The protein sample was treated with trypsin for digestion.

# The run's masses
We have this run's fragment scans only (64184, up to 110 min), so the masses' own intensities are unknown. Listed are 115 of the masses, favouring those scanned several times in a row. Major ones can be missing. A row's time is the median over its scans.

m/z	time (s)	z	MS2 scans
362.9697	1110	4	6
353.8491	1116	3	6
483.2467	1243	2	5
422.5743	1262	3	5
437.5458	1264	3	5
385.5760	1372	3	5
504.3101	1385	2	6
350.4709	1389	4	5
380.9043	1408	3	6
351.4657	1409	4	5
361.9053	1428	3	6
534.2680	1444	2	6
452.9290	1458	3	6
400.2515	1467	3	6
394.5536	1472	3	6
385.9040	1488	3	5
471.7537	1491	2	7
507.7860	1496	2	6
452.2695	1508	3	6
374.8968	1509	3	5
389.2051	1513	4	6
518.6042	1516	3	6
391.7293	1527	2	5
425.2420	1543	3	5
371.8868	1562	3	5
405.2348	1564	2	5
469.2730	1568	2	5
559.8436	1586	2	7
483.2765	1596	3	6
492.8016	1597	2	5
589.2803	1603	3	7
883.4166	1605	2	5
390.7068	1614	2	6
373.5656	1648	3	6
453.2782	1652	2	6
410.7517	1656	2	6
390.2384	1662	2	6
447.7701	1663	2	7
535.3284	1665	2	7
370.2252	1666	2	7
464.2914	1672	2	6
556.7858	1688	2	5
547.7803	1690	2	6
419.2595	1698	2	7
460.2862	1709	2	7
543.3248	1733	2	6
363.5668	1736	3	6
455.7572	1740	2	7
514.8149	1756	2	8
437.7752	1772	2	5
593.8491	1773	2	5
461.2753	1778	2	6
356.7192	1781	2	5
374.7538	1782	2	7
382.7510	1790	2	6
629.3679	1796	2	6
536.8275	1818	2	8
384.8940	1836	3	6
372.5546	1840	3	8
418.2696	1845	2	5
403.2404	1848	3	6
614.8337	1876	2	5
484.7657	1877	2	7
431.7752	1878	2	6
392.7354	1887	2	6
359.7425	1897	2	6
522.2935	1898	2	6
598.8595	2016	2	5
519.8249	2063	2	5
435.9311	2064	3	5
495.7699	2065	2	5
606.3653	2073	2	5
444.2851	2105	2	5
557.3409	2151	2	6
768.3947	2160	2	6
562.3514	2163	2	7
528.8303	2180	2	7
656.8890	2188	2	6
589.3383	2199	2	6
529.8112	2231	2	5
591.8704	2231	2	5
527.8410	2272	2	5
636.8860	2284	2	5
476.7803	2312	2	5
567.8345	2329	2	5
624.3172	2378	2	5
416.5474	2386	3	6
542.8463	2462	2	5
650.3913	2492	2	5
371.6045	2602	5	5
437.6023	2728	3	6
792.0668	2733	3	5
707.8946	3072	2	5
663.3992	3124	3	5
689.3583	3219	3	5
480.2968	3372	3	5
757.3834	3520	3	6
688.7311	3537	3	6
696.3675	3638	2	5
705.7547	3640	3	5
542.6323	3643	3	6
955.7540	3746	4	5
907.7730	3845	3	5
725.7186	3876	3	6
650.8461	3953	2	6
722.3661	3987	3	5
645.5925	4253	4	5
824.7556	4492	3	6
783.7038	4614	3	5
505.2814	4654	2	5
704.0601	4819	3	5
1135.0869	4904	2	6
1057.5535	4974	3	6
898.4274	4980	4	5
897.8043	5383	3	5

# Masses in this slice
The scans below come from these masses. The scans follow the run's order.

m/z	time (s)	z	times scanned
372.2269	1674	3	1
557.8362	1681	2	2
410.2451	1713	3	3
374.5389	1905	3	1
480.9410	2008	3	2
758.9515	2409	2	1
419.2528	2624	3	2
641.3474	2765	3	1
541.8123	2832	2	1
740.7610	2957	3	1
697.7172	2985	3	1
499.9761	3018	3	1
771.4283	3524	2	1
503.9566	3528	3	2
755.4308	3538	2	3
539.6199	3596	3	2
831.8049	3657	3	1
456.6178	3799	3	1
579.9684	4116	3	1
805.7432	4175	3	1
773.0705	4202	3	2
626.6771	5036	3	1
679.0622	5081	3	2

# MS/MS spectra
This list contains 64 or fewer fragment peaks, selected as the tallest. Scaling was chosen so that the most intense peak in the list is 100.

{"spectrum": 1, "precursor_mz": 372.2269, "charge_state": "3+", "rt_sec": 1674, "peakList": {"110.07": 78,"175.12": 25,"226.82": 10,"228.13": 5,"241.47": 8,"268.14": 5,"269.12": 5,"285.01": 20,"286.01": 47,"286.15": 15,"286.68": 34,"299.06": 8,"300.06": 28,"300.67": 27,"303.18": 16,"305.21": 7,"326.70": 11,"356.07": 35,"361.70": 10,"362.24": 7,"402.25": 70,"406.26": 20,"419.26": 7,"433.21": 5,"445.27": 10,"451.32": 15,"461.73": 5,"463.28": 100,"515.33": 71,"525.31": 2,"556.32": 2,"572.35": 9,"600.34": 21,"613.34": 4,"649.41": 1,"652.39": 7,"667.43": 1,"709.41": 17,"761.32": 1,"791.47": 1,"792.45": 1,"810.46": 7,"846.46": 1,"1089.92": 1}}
Putative peptide: [TMTpro]-TGHLVQR, 99%
Peak assignments: [(110.07, "Imm-H"), (175.12, "y1"), (228.13, "int. VQ"), (286.15, "y2-NH3"), (300.67, "b3^2+"), (303.18, "y2"), (305.21, "tag ion"), (326.70, "y5^2+"), (402.25, "y3"), (406.26, "b1"), (445.27, "b2-H2O"), (463.28, "b2"), (515.33, "y4"), (572.35, "a3"), (600.34, "b3"), (652.39, "y5"), (709.41, "y6")]

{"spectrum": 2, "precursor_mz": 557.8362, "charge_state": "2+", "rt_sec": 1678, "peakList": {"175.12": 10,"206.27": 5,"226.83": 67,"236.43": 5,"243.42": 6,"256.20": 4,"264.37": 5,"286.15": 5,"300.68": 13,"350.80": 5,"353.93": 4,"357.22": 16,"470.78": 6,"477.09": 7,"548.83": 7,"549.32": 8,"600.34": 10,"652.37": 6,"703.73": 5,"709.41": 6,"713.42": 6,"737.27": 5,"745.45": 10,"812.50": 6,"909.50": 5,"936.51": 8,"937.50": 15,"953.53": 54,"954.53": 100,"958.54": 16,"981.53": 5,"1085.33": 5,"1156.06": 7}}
Same neutral mass as scan 1, in a different charge state and at about the same time. The peaks in common include that scan's b3, y1 and y6.
Putative peptide: [TMTpro]-TGHLVQR, 95%
Peak assignments: [(175.12, "y1"), (286.15, "y2-NH3"), (357.22, "b4^2+"), (470.78, "b6^2+"), (548.83, "precursor-H2O^2+"), (549.32, "precursor-NH3^2+"), (600.34, "b3"), (709.41, "y6"), (713.42, "b4"), (812.50, "b5")]

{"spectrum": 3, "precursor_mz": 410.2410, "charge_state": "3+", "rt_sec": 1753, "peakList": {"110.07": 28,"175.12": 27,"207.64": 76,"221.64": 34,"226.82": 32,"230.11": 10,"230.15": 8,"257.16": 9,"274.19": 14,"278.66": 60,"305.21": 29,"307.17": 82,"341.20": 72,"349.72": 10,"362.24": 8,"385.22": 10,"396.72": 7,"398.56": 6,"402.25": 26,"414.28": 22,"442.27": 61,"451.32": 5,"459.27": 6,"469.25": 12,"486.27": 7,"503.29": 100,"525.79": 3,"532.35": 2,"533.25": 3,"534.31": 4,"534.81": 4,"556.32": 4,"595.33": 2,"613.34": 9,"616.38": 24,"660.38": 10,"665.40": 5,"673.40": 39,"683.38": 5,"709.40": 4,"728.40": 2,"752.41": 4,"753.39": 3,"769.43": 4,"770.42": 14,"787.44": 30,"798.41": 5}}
Putative peptide: [TMTpro]-HNGLTQVR, 99%
Peak assignments: [(110.07, "Imm-H"), (175.12, "y1"), (221.64, "b1^2+"), (230.11, "int. TQ"), (257.16, "y2-NH3"), (274.19, "y2"), (278.66, "b2^2+"), (305.21, "tag ion"), (307.17, "b3^2+"), (385.22, "y3-NH3"), (402.25, "y3"), (414.28, "a1"), (442.27, "b1"), (486.27, "y4-NH3"), (503.29, "y4"), (556.32, "b2"), (595.33, "b3-H2O"), (613.34, "b3"), (616.38, "y5"), (673.40, "y6"), (709.40, "b4-NH3"), (769.43, "y7-H2O"), (770.42, "y7-NH3"), (787.44, "y7")]

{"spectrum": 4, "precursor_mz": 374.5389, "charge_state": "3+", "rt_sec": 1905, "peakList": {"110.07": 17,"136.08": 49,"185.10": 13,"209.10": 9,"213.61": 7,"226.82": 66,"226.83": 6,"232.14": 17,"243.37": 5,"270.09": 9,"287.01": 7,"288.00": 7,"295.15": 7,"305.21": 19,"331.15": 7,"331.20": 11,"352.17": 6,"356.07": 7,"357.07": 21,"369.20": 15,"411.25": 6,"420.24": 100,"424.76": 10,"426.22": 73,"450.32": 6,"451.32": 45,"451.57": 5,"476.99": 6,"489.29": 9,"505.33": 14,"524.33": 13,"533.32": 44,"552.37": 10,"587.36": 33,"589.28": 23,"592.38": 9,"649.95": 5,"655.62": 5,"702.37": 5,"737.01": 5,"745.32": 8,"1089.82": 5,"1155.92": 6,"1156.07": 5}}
Putative peptide: [TMTpro]-DLYGHGR, 99%
Peak assignments: [(110.07, "Imm-H"), (136.08, "Imm-Y"), (185.10, "y3^2+"), (213.61, "y4^2+"), (232.14, "y2"), (295.15, "y5^2+"), (305.21, "tag ion"), (352.17, "y3-NH3"), (369.20, "y3"), (420.24, "b1"), (426.22, "y4"), (505.33, "a2"), (533.32, "b2"), (589.28, "y5"), (702.37, "y6")]

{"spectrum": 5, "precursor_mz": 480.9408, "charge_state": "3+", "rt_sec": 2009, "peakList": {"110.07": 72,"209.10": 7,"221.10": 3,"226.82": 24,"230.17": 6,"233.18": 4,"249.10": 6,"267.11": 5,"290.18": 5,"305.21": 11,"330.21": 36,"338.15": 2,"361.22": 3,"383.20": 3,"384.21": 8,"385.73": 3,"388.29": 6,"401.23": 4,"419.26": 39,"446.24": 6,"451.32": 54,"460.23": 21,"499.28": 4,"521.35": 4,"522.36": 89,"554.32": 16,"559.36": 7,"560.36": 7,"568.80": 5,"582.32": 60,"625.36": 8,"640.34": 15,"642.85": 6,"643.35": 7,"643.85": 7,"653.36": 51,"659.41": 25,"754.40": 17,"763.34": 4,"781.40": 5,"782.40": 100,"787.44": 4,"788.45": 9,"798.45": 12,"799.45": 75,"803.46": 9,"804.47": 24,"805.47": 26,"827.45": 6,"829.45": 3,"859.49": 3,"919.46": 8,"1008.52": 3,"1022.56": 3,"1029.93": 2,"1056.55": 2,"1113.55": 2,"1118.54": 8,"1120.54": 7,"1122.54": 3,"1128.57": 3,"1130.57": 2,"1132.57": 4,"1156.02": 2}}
Putative peptide: [TMTpro]-NYAEHAK[TMTpro], 99%
Peak assignments: [(110.07, "Imm-H"), (209.10, "int. HA"), (249.10, "int. EH-H2O"), (267.11, "int. EH"), (305.21, "tag ion"), (330.21, "y3^2+"), (338.15, "int. AEH"), (385.73, "y4-H2O^2+"), (419.26, "b1"), (451.32, "y1"), (460.23, "b5^2+"), (522.36, "y2"), (554.32, "a2"), (582.32, "b2"), (625.36, "a3"), (653.36, "b3"), (659.41, "y3"), (754.40, "a4"), (782.40, "b4"), (788.45, "y4"), (859.49, "y5"), (919.46, "b5"), (1022.56, "y6")]

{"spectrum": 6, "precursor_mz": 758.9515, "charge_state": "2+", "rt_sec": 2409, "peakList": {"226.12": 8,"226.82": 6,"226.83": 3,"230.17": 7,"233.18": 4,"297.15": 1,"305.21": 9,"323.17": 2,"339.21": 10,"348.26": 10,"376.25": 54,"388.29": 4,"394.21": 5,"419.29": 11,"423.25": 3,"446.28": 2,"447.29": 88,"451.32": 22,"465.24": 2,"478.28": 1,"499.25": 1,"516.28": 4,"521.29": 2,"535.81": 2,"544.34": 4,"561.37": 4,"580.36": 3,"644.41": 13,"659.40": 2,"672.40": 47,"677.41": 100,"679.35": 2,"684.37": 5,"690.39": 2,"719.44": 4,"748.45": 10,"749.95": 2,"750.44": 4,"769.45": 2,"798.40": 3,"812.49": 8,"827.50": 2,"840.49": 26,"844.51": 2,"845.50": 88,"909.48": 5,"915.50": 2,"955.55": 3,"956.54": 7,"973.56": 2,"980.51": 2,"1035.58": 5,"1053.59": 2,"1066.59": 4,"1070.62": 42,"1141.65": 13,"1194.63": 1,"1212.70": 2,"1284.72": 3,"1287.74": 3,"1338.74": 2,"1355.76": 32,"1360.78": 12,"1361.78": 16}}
Putative peptide: [TMTpro]-AAPQPAPEK[TMTpro], 99%
Peak assignments: [(226.12, "int. PQ"), (297.15, "int. APQ"), (305.21, "tag ion"), (323.17, "int. PQP"), (348.26, "a1"), (376.25, "b1"), (394.21, "int. APQP"), (419.29, "a2"), (423.25, "y5^2+"), (447.29, "b2"), (451.32, "y1"), (478.28, "y6-H2O^2+"), (535.81, "y7^2+"), (544.34, "b3"), (580.36, "y2"), (644.41, "a4"), (659.40, "y3-H2O"), (672.40, "b4"), (677.41, "y3"), (748.45, "y4"), (749.95, "precursor-H2O^2+"), (750.44, "precursor-NH3^2+"), (769.45, "b5"), (812.49, "a6"), (827.50, "y5-H2O"), (840.49, "b6"), (845.50, "y5"), (955.55, "y6-H2O"), (956.54, "y6-NH3"), (973.56, "y6"), (1053.59, "y7-NH3"), (1066.59, "b8"), (1070.62, "y7"), (1141.65, "y8")]

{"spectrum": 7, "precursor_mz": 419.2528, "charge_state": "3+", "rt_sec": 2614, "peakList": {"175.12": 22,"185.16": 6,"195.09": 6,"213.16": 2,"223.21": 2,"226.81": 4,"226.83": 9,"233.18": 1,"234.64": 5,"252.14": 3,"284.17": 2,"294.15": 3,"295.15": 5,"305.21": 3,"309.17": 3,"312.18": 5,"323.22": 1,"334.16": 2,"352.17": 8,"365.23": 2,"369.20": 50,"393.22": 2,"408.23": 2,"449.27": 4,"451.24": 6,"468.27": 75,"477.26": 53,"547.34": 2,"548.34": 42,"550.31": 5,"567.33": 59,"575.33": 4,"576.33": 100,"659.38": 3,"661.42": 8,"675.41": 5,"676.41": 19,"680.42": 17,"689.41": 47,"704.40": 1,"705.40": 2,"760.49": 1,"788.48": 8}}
Putative peptide: [TMTpro]-N[Deamidated]GVIVVGHR, 95%
Peak assignments: [(175.12, "y1"), (185.16, "int. VI-CO"), (195.09, "int. GH"), (213.16, "int. VI"), (234.64, "y4^2+"), (284.17, "y5^2+"), (294.15, "int. VGH"), (295.15, "y2-NH3"), (305.21, "tag ion"), (312.18, "y2"), (352.17, "y3-NH3"), (369.20, "y3"), (393.22, "int. VVGH"), (449.27, "a2"), (451.24, "y4-NH3"), (468.27, "y4"), (477.26, "b2"), (548.34, "a3"), (550.31, "y5-NH3"), (567.33, "y5"), (576.33, "b3"), (661.42, "a4"), (680.42, "y6"), (689.41, "b4"), (760.49, "a5"), (788.48, "b5")]

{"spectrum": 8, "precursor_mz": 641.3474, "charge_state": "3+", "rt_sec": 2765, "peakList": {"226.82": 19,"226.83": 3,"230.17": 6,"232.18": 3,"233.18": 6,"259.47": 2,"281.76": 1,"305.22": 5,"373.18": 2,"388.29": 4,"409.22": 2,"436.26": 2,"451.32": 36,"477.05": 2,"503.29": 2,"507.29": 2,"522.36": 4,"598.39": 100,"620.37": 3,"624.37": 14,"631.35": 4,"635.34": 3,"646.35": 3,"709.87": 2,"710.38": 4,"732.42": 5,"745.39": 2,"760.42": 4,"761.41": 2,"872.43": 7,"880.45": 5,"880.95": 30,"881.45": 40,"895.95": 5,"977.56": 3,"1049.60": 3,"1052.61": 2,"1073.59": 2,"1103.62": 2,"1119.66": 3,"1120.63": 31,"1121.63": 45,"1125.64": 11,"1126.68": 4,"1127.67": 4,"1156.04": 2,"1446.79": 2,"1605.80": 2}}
Putative peptide: no confident match

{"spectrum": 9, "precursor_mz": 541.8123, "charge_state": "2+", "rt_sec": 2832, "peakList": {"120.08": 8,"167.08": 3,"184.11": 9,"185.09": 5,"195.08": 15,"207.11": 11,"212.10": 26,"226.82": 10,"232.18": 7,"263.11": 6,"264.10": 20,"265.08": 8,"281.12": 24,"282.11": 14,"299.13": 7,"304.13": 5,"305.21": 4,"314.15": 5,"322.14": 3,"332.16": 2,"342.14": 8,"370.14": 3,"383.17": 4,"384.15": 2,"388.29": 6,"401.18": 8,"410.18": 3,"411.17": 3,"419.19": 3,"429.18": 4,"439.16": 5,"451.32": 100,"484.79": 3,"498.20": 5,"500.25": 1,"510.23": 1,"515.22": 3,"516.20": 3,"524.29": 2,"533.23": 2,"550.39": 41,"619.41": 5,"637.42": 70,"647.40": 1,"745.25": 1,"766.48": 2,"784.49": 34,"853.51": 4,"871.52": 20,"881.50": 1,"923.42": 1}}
Putative peptide: NPSFSVK[TMTpro], 99%
Peak assignments: [(120.08, "Imm-F"), (167.08, "int. PS-H2O"), (184.11, "a2"), (185.09, "int. PS"), (195.08, "b2-NH3"), (212.10, "b2"), (281.12, "b3-H2O"), (282.11, "b3-NH3"), (299.13, "b3"), (304.13, "int. SFS-H2O"), (305.21, "tag ion"), (314.15, "int. PSF-H2O"), (322.14, "int. SFS"), (332.16, "int. PSF"), (419.19, "int. PSFS"), (429.18, "b4-NH3"), (451.32, "y1"), (484.79, "y6^2+"), (515.22, "b5-H2O"), (516.20, "b5-NH3"), (533.23, "b5"), (550.39, "y2"), (619.41, "y3-H2O"), (637.42, "y3"), (766.48, "y4-H2O"), (784.49, "y4"), (853.51, "y5-H2O"), (871.52, "y5")]

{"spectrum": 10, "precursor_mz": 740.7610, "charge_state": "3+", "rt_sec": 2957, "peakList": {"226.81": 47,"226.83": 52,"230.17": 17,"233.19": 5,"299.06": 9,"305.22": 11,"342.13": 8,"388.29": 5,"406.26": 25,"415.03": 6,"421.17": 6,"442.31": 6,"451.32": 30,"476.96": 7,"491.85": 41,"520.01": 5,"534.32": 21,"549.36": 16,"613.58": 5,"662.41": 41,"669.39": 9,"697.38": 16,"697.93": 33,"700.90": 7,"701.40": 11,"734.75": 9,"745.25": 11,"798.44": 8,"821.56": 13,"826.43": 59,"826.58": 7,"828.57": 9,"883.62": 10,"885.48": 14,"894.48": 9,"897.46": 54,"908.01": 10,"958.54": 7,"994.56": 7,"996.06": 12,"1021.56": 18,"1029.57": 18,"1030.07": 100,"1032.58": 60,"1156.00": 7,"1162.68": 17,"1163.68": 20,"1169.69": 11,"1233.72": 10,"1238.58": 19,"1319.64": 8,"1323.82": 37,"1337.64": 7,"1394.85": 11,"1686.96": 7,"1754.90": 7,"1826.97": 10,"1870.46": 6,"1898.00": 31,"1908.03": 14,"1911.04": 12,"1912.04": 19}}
Putative peptide: [TMTpro]-TQYEAPEDVK[TMTpro]K[TMTpro], 99%
Peak assignments: [(305.22, "tag ion"), (342.13, "int. PED"), (406.26, "b1"), (421.17, "int. QYE"), (442.31, "y2^2+"), (451.32, "y1"), (491.85, "y3^2+"), (534.32, "b2"), (549.36, "y4^2+"), (662.41, "y6^2+"), (669.39, "a3"), (697.38, "b3"), (697.93, "y7^2+"), (734.75, "precursor-H2O^3+"), (798.44, "a4"), (826.43, "b4"), (883.62, "y2"), (885.48, "b10^2+"), (897.46, "b5"), (908.01, "y10^2+"), (1238.58, "b8"), (1319.64, "b9-H2O"), (1323.82, "y6"), (1337.64, "b9"), (1394.85, "y7"), (1686.96, "y9")]

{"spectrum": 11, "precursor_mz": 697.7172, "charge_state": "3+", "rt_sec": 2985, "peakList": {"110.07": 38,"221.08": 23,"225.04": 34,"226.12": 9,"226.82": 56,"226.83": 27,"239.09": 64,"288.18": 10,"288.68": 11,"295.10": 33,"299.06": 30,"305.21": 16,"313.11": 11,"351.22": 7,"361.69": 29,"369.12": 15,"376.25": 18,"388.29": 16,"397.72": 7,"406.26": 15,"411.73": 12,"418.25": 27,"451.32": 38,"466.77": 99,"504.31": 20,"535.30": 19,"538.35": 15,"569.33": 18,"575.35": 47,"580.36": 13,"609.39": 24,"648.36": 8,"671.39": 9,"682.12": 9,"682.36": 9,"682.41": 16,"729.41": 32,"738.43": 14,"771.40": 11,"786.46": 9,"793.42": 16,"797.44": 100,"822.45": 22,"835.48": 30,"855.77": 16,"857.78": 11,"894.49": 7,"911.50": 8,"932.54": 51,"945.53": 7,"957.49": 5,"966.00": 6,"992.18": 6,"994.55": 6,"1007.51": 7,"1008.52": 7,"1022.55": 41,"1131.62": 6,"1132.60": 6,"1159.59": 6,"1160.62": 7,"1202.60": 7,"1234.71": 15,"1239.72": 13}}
Putative peptide: [TMTpro]-TYIDPQHPPEASK[TMTpro], 99%
Peak assignments: [(110.07, "Imm-H"), (226.12, "int. PQ"), (305.21, "tag ion"), (406.26, "b1"), (418.25, "y5^2+"), (451.32, "y1"), (466.77, "y6^2+"), (535.30, "y7^2+"), (538.35, "y2"), (569.33, "b2"), (609.39, "y3"), (682.41, "b3"), (738.43, "y4"), (797.44, "b4"), (835.48, "y5"), (894.49, "b5"), (932.54, "y6"), (994.55, "a6"), (1022.55, "b6")]

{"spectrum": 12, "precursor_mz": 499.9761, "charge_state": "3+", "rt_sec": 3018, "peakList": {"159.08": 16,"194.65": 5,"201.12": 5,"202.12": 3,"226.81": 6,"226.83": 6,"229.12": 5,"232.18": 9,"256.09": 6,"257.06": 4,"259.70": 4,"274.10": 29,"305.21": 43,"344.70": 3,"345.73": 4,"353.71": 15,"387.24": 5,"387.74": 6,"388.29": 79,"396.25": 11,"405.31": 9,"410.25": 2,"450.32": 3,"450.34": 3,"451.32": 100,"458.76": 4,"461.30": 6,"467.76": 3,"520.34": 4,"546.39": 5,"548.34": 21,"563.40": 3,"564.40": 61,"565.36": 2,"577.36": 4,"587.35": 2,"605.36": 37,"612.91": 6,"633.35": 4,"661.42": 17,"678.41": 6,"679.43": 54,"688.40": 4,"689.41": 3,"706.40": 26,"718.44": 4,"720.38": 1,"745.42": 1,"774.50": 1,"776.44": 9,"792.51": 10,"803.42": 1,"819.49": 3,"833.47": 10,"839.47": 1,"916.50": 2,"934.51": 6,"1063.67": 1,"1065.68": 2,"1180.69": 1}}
Putative peptide: TGDK[TMTpro]LDIK[TMTpro], 99%
Peak assignments: [(159.08, "b2"), (201.12, "int. LD-CO"), (229.12, "int. LD"), (256.09, "b3-H2O"), (274.10, "b3"), (305.21, "tag ion"), (344.70, "b4-H2O^2+"), (353.71, "b4^2+"), (410.25, "b5^2+"), (451.32, "y1"), (458.76, "b6-H2O^2+"), (467.76, "b6^2+"), (520.34, "int. DK[TMTpro]-CO"), (546.39, "y2-H2O"), (548.34, "int. DK[TMTpro]"), (564.40, "y2"), (605.36, "int. GDK[TMTpro]"), (612.91, "y5^2+"), (661.42, "y3-H2O"), (678.41, "a4"), (679.43, "y3"), (688.40, "b4-H2O"), (706.40, "b4"), (718.44, "int. GDK[TMTpro]L"), (774.50, "y4-H2O"), (776.44, "int. DK[TMTpro]LD"), (792.51, "y4"), (819.49, "b5"), (916.50, "b6-H2O"), (934.51, "b6")]

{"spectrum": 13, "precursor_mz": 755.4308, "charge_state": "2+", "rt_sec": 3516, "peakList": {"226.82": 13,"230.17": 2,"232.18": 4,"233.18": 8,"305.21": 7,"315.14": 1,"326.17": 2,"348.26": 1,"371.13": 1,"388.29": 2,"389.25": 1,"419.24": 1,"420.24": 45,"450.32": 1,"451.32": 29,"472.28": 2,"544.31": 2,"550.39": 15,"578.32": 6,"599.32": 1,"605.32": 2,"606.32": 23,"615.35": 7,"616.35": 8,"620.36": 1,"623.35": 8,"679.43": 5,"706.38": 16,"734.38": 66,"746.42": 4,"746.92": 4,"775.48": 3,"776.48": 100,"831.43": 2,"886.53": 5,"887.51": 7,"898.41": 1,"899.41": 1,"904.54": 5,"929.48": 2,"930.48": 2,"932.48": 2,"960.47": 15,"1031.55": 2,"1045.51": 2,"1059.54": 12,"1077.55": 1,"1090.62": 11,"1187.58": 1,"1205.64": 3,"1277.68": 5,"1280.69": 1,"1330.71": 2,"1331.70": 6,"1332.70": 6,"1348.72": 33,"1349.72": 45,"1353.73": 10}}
Putative peptide: [TMTpro]-DWQPEVK[TMTpro], 99%
Peak assignments: [(305.21, "tag ion"), (315.14, "int. WQ"), (326.17, "int. PEV"), (420.24, "b1"), (451.32, "y1"), (550.39, "y2"), (578.32, "a2"), (606.32, "b2"), (679.43, "y3"), (706.38, "a3"), (734.38, "b3"), (746.42, "precursor-H2O^2+"), (746.92, "precursor-NH3^2+"), (776.48, "y4"), (831.43, "b4"), (886.53, "y5-H2O"), (887.51, "y5-NH3"), (904.54, "y5"), (932.48, "a5"), (960.47, "b5"), (1031.55, "a6"), (1059.54, "b6"), (1090.62, "y6")]

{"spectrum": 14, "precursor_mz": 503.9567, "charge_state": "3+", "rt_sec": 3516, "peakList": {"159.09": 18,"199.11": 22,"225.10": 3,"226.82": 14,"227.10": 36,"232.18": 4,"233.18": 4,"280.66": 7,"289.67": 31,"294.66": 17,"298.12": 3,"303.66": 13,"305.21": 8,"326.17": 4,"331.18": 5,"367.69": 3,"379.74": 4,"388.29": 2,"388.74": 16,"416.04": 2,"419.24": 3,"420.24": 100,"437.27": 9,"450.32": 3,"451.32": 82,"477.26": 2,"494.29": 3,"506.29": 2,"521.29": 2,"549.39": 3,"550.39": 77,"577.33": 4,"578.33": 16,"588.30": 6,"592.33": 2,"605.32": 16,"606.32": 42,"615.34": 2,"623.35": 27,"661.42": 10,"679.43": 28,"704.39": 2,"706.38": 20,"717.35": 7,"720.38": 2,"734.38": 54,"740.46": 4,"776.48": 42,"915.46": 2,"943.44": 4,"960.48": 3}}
The same neutral mass as scan 13, in a different charge state and at about the same time. The peaks in common include scan 13's b1, b2, b3, b5, y1, y2, y3 and y4.
Putative peptide: [TMTpro]-DWQPEVK[TMTpro], 99%
Peak assignments: [(159.09, "Imm-W"), (199.11, "int. PE-CO"), (227.10, "int. PE"), (305.21, "tag ion"), (326.17, "int. PEV"), (379.74, "y4-H2O^2+"), (388.74, "y4^2+"), (420.24, "b1"), (451.32, "y1"), (550.39, "y2"), (578.33, "a2"), (606.32, "b2"), (661.42, "y3-H2O"), (679.43, "y3"), (706.38, "a3"), (717.35, "b3-NH3"), (734.38, "b3"), (776.48, "y4"), (943.44, "b5-NH3"), (960.48, "b5")]

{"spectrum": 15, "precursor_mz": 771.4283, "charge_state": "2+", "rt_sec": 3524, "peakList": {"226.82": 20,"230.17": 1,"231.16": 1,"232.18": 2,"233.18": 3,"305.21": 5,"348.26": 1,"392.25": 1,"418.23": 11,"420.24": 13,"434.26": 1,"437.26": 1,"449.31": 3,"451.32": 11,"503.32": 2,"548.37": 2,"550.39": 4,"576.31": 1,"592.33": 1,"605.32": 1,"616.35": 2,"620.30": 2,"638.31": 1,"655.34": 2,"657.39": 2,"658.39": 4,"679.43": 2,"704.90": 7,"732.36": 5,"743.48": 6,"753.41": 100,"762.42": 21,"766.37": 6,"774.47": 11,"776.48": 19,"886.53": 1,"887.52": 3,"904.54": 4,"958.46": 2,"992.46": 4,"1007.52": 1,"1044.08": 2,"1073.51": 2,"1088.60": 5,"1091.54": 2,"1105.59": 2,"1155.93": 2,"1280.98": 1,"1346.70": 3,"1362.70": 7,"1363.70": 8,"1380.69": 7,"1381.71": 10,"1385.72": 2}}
Relative to scan 14, the neutral mass is about 31.99 Da heavier. Shared peaks include that scan's b1, y1, y2, y3 and y4. Moved by the same mass: scan 14's b2 to 638.31, b3 to 766.37, b5 to 992.46.
Putative peptide: [TMTpro]-DW[Dioxidation]QPEVK[TMTpro], 90%
Peak assignments: [(305.21, "tag ion"), (392.25, "a1"), (420.24, "b1"), (451.32, "y1"), (550.39, "y2"), (620.30, "b2-H2O"), (638.31, "b2"), (679.43, "y3"), (762.42, "precursor-H2O^2+"), (766.37, "b3"), (776.48, "y4"), (886.53, "y5-H2O"), (887.52, "y5-NH3"), (904.54, "y5"), (992.46, "b5"), (1073.51, "b6-H2O"), (1091.54, "b6"), (1105.59, "y6-NH3")]

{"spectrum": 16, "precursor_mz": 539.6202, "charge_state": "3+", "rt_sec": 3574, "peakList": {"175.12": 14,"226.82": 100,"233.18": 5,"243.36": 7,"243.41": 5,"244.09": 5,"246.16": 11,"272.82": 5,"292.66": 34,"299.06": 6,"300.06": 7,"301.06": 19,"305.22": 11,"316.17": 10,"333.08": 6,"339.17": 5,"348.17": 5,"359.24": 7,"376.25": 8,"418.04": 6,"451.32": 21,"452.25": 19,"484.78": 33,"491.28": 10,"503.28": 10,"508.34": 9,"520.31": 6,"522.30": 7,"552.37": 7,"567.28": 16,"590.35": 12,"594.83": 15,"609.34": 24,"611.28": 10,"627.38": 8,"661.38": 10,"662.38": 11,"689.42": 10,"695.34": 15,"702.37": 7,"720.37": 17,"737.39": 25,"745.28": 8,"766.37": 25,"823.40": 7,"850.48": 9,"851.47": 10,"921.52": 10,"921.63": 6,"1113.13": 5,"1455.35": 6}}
Putative peptide: [TMTpro]-M[Oxidation]DQALQSYLAR as its M+1 isotope, 99%
Peak assignments: [(175.12, "y1"), (246.16, "y2"), (305.22, "tag ion"), (359.24, "y3"), (452.25, "b1"), (503.28, "b2-CH4SO"), (522.30, "y4"), (567.28, "b2"), (609.34, "y5"), (695.34, "b3"), (702.37, "b4-CH4SO"), (720.37, "y6-NH3"), (737.39, "y6"), (766.37, "b4"), (850.48, "y7"), (921.52, "y8")]

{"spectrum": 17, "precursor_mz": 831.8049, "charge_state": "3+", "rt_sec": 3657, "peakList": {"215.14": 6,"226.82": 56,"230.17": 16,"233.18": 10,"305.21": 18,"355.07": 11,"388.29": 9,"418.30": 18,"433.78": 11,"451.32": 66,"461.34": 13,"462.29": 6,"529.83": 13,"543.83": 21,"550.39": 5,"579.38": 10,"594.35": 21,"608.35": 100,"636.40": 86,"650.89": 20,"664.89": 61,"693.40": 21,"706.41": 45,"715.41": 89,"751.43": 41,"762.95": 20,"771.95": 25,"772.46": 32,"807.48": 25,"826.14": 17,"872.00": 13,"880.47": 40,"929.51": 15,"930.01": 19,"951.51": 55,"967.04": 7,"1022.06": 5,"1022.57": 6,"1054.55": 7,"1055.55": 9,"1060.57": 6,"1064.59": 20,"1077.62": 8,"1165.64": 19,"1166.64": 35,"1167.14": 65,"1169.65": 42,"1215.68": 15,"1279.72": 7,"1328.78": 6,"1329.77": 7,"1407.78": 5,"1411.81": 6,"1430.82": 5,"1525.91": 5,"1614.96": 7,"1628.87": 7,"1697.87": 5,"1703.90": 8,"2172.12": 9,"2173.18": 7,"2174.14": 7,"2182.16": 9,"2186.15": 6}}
Putative peptide: [TMTpro]-K[TMTpro]EGYEITLAEDGQK[TMTpro], 99%
Peak assignments: [(215.14, "int. IT"), (305.21, "tag ion"), (433.78, "b2^2+"), (451.32, "y1"), (462.29, "b3^2+"), (543.83, "b4^2+"), (579.38, "y2"), (608.35, "b5^2+"), (636.40, "y3"), (664.89, "b6^2+"), (706.41, "b7-H2O^2+"), (715.41, "b7^2+"), (751.43, "y4"), (762.95, "b8-H2O^2+"), (771.95, "b8^2+"), (772.46, "b8^2+ isotope"), (807.48, "b9^2+"), (826.14, "precursor-NH3^3+"), (872.00, "b10^2+"), (880.47, "y5"), (929.51, "b11^2+"), (930.01, "b11^2+ isotope"), (951.51, "y6"), (1022.06, "b13^2+"), (1064.59, "y7"), (1165.64, "y8"), (1215.68, "b5"), (1328.78, "b6"), (1329.77, "b6 isotope"), (1407.78, "y10"), (1411.81, "b7-H2O")]

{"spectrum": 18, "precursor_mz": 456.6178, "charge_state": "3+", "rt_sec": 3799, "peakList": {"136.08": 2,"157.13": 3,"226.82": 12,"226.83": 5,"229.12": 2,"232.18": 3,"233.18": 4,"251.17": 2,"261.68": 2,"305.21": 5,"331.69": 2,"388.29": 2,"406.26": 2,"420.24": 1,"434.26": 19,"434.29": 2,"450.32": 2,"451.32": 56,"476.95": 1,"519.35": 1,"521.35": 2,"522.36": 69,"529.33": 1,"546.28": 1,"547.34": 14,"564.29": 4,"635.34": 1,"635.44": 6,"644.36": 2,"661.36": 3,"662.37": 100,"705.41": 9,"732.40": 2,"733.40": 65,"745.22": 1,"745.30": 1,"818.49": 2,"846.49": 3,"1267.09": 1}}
Putative peptide: [TMTpro]-ELDALAK[TMTpro], 98%
Peak assignments: [(229.12, "int. LD"), (261.68, "y2^2+"), (305.21, "tag ion"), (406.26, "a1"), (434.26, "b1"), (434.29, "y1-NH3"), (451.32, "y1"), (519.35, "a2"), (522.36, "y2"), (529.33, "b2-H2O"), (547.34, "b2"), (635.44, "y3"), (644.36, "b3-H2O"), (662.37, "b3"), (705.41, "a4"), (733.40, "b4"), (818.49, "a5"), (846.49, "b5")]

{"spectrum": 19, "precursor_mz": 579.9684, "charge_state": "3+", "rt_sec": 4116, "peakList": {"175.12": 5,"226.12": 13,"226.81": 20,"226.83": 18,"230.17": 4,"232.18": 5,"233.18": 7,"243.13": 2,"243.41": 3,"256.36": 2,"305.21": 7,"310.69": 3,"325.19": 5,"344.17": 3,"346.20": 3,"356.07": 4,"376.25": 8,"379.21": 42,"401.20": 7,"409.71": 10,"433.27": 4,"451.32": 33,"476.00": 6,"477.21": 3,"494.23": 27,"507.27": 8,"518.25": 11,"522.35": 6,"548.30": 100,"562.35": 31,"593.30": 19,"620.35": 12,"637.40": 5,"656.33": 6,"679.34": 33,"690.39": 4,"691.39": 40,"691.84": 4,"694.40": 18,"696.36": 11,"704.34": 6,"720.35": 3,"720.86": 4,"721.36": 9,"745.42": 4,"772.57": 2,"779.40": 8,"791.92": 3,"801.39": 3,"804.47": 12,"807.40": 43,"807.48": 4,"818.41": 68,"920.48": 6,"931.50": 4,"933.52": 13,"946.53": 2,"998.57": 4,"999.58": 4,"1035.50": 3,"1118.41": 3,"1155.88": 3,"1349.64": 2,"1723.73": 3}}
Putative peptide: [TMTpro]-AGDMQLPQVN[Deamidated]GFR, 99%
Peak assignments: [(175.12, "y1"), (226.12, "int. PQ"), (305.21, "tag ion"), (325.19, "int. PQV"), (376.25, "b1"), (379.21, "y3"), (401.20, "y7-NH3^2+"), (409.71, "y7^2+"), (433.27, "b2"), (477.21, "y4-NH3"), (494.23, "y4"), (548.30, "b3"), (593.30, "y5"), (679.34, "b4"), (704.34, "y6-NH3"), (721.36, "y6"), (779.40, "a5"), (801.39, "y7-NH3"), (807.40, "b5"), (818.41, "y7"), (920.48, "b6"), (931.50, "y8")]

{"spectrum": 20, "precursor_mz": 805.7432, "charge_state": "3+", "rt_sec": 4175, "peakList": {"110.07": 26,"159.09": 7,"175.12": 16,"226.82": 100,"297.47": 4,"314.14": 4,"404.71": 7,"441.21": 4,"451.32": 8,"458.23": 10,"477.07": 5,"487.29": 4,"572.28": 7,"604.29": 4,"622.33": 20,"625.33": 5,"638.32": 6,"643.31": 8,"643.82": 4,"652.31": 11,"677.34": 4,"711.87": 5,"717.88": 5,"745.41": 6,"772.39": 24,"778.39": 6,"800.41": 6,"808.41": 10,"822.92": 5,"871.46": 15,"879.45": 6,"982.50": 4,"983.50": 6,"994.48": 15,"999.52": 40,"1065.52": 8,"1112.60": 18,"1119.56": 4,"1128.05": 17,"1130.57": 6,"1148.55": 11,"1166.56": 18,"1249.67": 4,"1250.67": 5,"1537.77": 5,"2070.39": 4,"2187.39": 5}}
Putative peptide: [TMTpro]-TTDWADATHIQVSINPADR, 99%
Peak assignments: [(110.07, "Imm-H"), (159.09, "Imm-W"), (175.12, "y1"), (441.21, "y4-NH3"), (458.23, "y4"), (572.28, "y5"), (622.33, "b3"), (625.33, "y11^2+"), (643.31, "b9-H2O^2+"), (652.31, "b9^2+"), (772.39, "y7"), (808.41, "b4"), (871.46, "y8"), (879.45, "b5"), (982.50, "y9-NH3"), (994.48, "b6"), (999.52, "y9"), (1065.52, "b7"), (1112.60, "y10"), (1148.55, "b8-H2O"), (1166.56, "b8"), (1249.67, "y11"), (1250.67, "y11 isotope")]

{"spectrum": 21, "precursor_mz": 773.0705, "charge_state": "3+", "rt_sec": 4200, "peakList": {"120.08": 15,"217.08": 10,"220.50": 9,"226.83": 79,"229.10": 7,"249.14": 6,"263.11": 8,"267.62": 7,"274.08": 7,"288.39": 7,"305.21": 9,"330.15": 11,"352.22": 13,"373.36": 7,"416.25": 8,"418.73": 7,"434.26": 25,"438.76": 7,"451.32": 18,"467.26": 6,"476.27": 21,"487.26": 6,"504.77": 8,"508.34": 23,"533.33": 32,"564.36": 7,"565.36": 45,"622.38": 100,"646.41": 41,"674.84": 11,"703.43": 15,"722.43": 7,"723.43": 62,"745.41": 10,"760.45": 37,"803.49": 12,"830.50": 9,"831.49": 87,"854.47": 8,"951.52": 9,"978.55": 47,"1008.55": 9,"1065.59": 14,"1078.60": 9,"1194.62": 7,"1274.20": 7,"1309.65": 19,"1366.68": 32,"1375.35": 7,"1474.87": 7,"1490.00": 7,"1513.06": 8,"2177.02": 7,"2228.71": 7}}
Putative peptide: [TMTpro]-EVIGGAFSEDGPMTGGGK[TMTpro], 99%
Peak assignments: [(120.08, "Imm-F"), (217.08, "int. SE"), (229.10, "int. PM"), (305.21, "tag ion"), (330.15, "int. PMT"), (418.73, "y6-H2O^2+"), (434.26, "b1"), (451.32, "y1"), (467.26, "y7-H2O^2+"), (476.27, "y7^2+"), (504.77, "y8^2+"), (508.34, "y2"), (533.33, "b2"), (565.36, "y3"), (622.38, "y4"), (646.41, "b3"), (703.43, "b4"), (723.43, "y5"), (760.45, "b5"), (803.49, "a6"), (831.49, "b6"), (854.47, "y6"), (951.52, "y7"), (978.55, "b7"), (1008.55, "y8"), (1065.59, "b8"), (1194.62, "b9"), (1309.65, "b10"), (1366.68, "b11")]

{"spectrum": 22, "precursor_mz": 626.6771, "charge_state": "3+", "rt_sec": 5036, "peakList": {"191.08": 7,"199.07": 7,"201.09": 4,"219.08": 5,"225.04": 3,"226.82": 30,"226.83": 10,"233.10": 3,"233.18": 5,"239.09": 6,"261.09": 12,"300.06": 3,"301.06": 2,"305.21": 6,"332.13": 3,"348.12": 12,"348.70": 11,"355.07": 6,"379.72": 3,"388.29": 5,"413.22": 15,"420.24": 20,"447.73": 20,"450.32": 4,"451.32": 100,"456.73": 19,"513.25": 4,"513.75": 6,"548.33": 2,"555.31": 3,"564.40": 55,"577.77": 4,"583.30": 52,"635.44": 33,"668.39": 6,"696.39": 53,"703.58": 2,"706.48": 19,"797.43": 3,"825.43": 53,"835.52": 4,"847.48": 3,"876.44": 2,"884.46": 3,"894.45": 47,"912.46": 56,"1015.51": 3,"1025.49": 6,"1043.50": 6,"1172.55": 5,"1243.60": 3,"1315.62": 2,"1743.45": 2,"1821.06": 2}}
Putative peptide: [TMTpro]-DYIESMEAALK[TMTpro], 99%
Peak assignments: [(191.08, "int. SM-CO"), (201.09, "int. EA"), (219.08, "int. SM"), (233.10, "int. ME-CO"), (261.09, "int. ME"), (305.21, "tag ion"), (332.13, "int. MEA"), (348.12, "int. ESM"), (420.24, "b1"), (451.32, "y1"), (555.31, "a2"), (564.40, "y2"), (583.30, "b2"), (635.44, "y3"), (668.39, "a3"), (696.39, "b3"), (706.48, "y4"), (797.43, "a4"), (825.43, "b4"), (835.52, "y5"), (884.46, "a5"), (894.45, "b5-H2O"), (912.46, "b5"), (1015.51, "a6"), (1025.49, "b6-H2O"), (1043.50, "b6"), (1172.55, "b7")]

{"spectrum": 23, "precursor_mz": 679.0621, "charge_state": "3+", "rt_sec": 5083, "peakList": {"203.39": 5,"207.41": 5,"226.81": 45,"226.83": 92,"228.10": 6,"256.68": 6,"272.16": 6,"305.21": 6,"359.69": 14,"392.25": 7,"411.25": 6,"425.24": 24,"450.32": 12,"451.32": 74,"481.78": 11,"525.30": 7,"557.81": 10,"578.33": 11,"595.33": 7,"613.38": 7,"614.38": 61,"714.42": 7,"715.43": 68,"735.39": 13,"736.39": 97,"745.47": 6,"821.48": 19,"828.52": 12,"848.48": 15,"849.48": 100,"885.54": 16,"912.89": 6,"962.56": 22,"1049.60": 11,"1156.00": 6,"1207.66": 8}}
Putative peptide: [TMTpro]-SWTGLISTGITYK[TMTpro], 99%
Peak assignments: [(272.16, "int. TGL"), (305.21, "tag ion"), (392.25, "b1"), (451.32, "y1"), (578.33, "b2"), (614.38, "y2"), (715.43, "y3"), (736.39, "b4"), (821.48, "a5"), (828.52, "y4"), (849.48, "b5"), (885.54, "y5"), (962.56, "b6"), (1049.60, "b7"), (1207.66, "b9")]

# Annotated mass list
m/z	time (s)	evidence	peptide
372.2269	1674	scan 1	[TMTpro]-TGHLVQR
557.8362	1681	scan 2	[TMTpro]-TGHLVQR
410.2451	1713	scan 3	[TMTpro]-HNGLTQVR
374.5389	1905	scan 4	[TMTpro]-DLYGHGR
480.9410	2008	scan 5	[TMTpro]-NYAEHAK[TMTpro]
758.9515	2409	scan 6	[TMTpro]-AAPQPAPEK[TMTpro]
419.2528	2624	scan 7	[TMTpro]-N[Deamidated]GVIVVGHR
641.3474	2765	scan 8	not assigned
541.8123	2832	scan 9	NPSFSVK[TMTpro]
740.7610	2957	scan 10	[TMTpro]-TQYEAPEDVK[TMTpro]K[TMTpro]
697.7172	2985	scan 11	[TMTpro]-TYIDPQHPPEASK[TMTpro]
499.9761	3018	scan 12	TGDK[TMTpro]LDIK[TMTpro]
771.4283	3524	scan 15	[TMTpro]-DW[Dioxidation]QPEVK[TMTpro]
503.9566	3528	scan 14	[TMTpro]-DWQPEVK[TMTpro]
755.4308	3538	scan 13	[TMTpro]-DWQPEVK[TMTpro]
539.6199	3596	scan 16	[TMTpro]-M[Oxidation]DQALQSYLAR as its M+1 isotope
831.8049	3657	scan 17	[TMTpro]-K[TMTpro]EGYEITLAEDGQK[TMTpro]
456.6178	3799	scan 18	[TMTpro]-ELDALAK[TMTpro]
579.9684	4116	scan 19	[TMTpro]-AGDMQLPQVN[Deamidated]GFR
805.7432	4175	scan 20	[TMTpro]-TTDWADATHIQVSINPADR
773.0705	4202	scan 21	[TMTpro]-EVIGGAFSEDGPMTGGGK[TMTpro]
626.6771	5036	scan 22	[TMTpro]-DYIESMEAALK[TMTpro]
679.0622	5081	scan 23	[TMTpro]-SWTGLISTGITYK[TMTpro]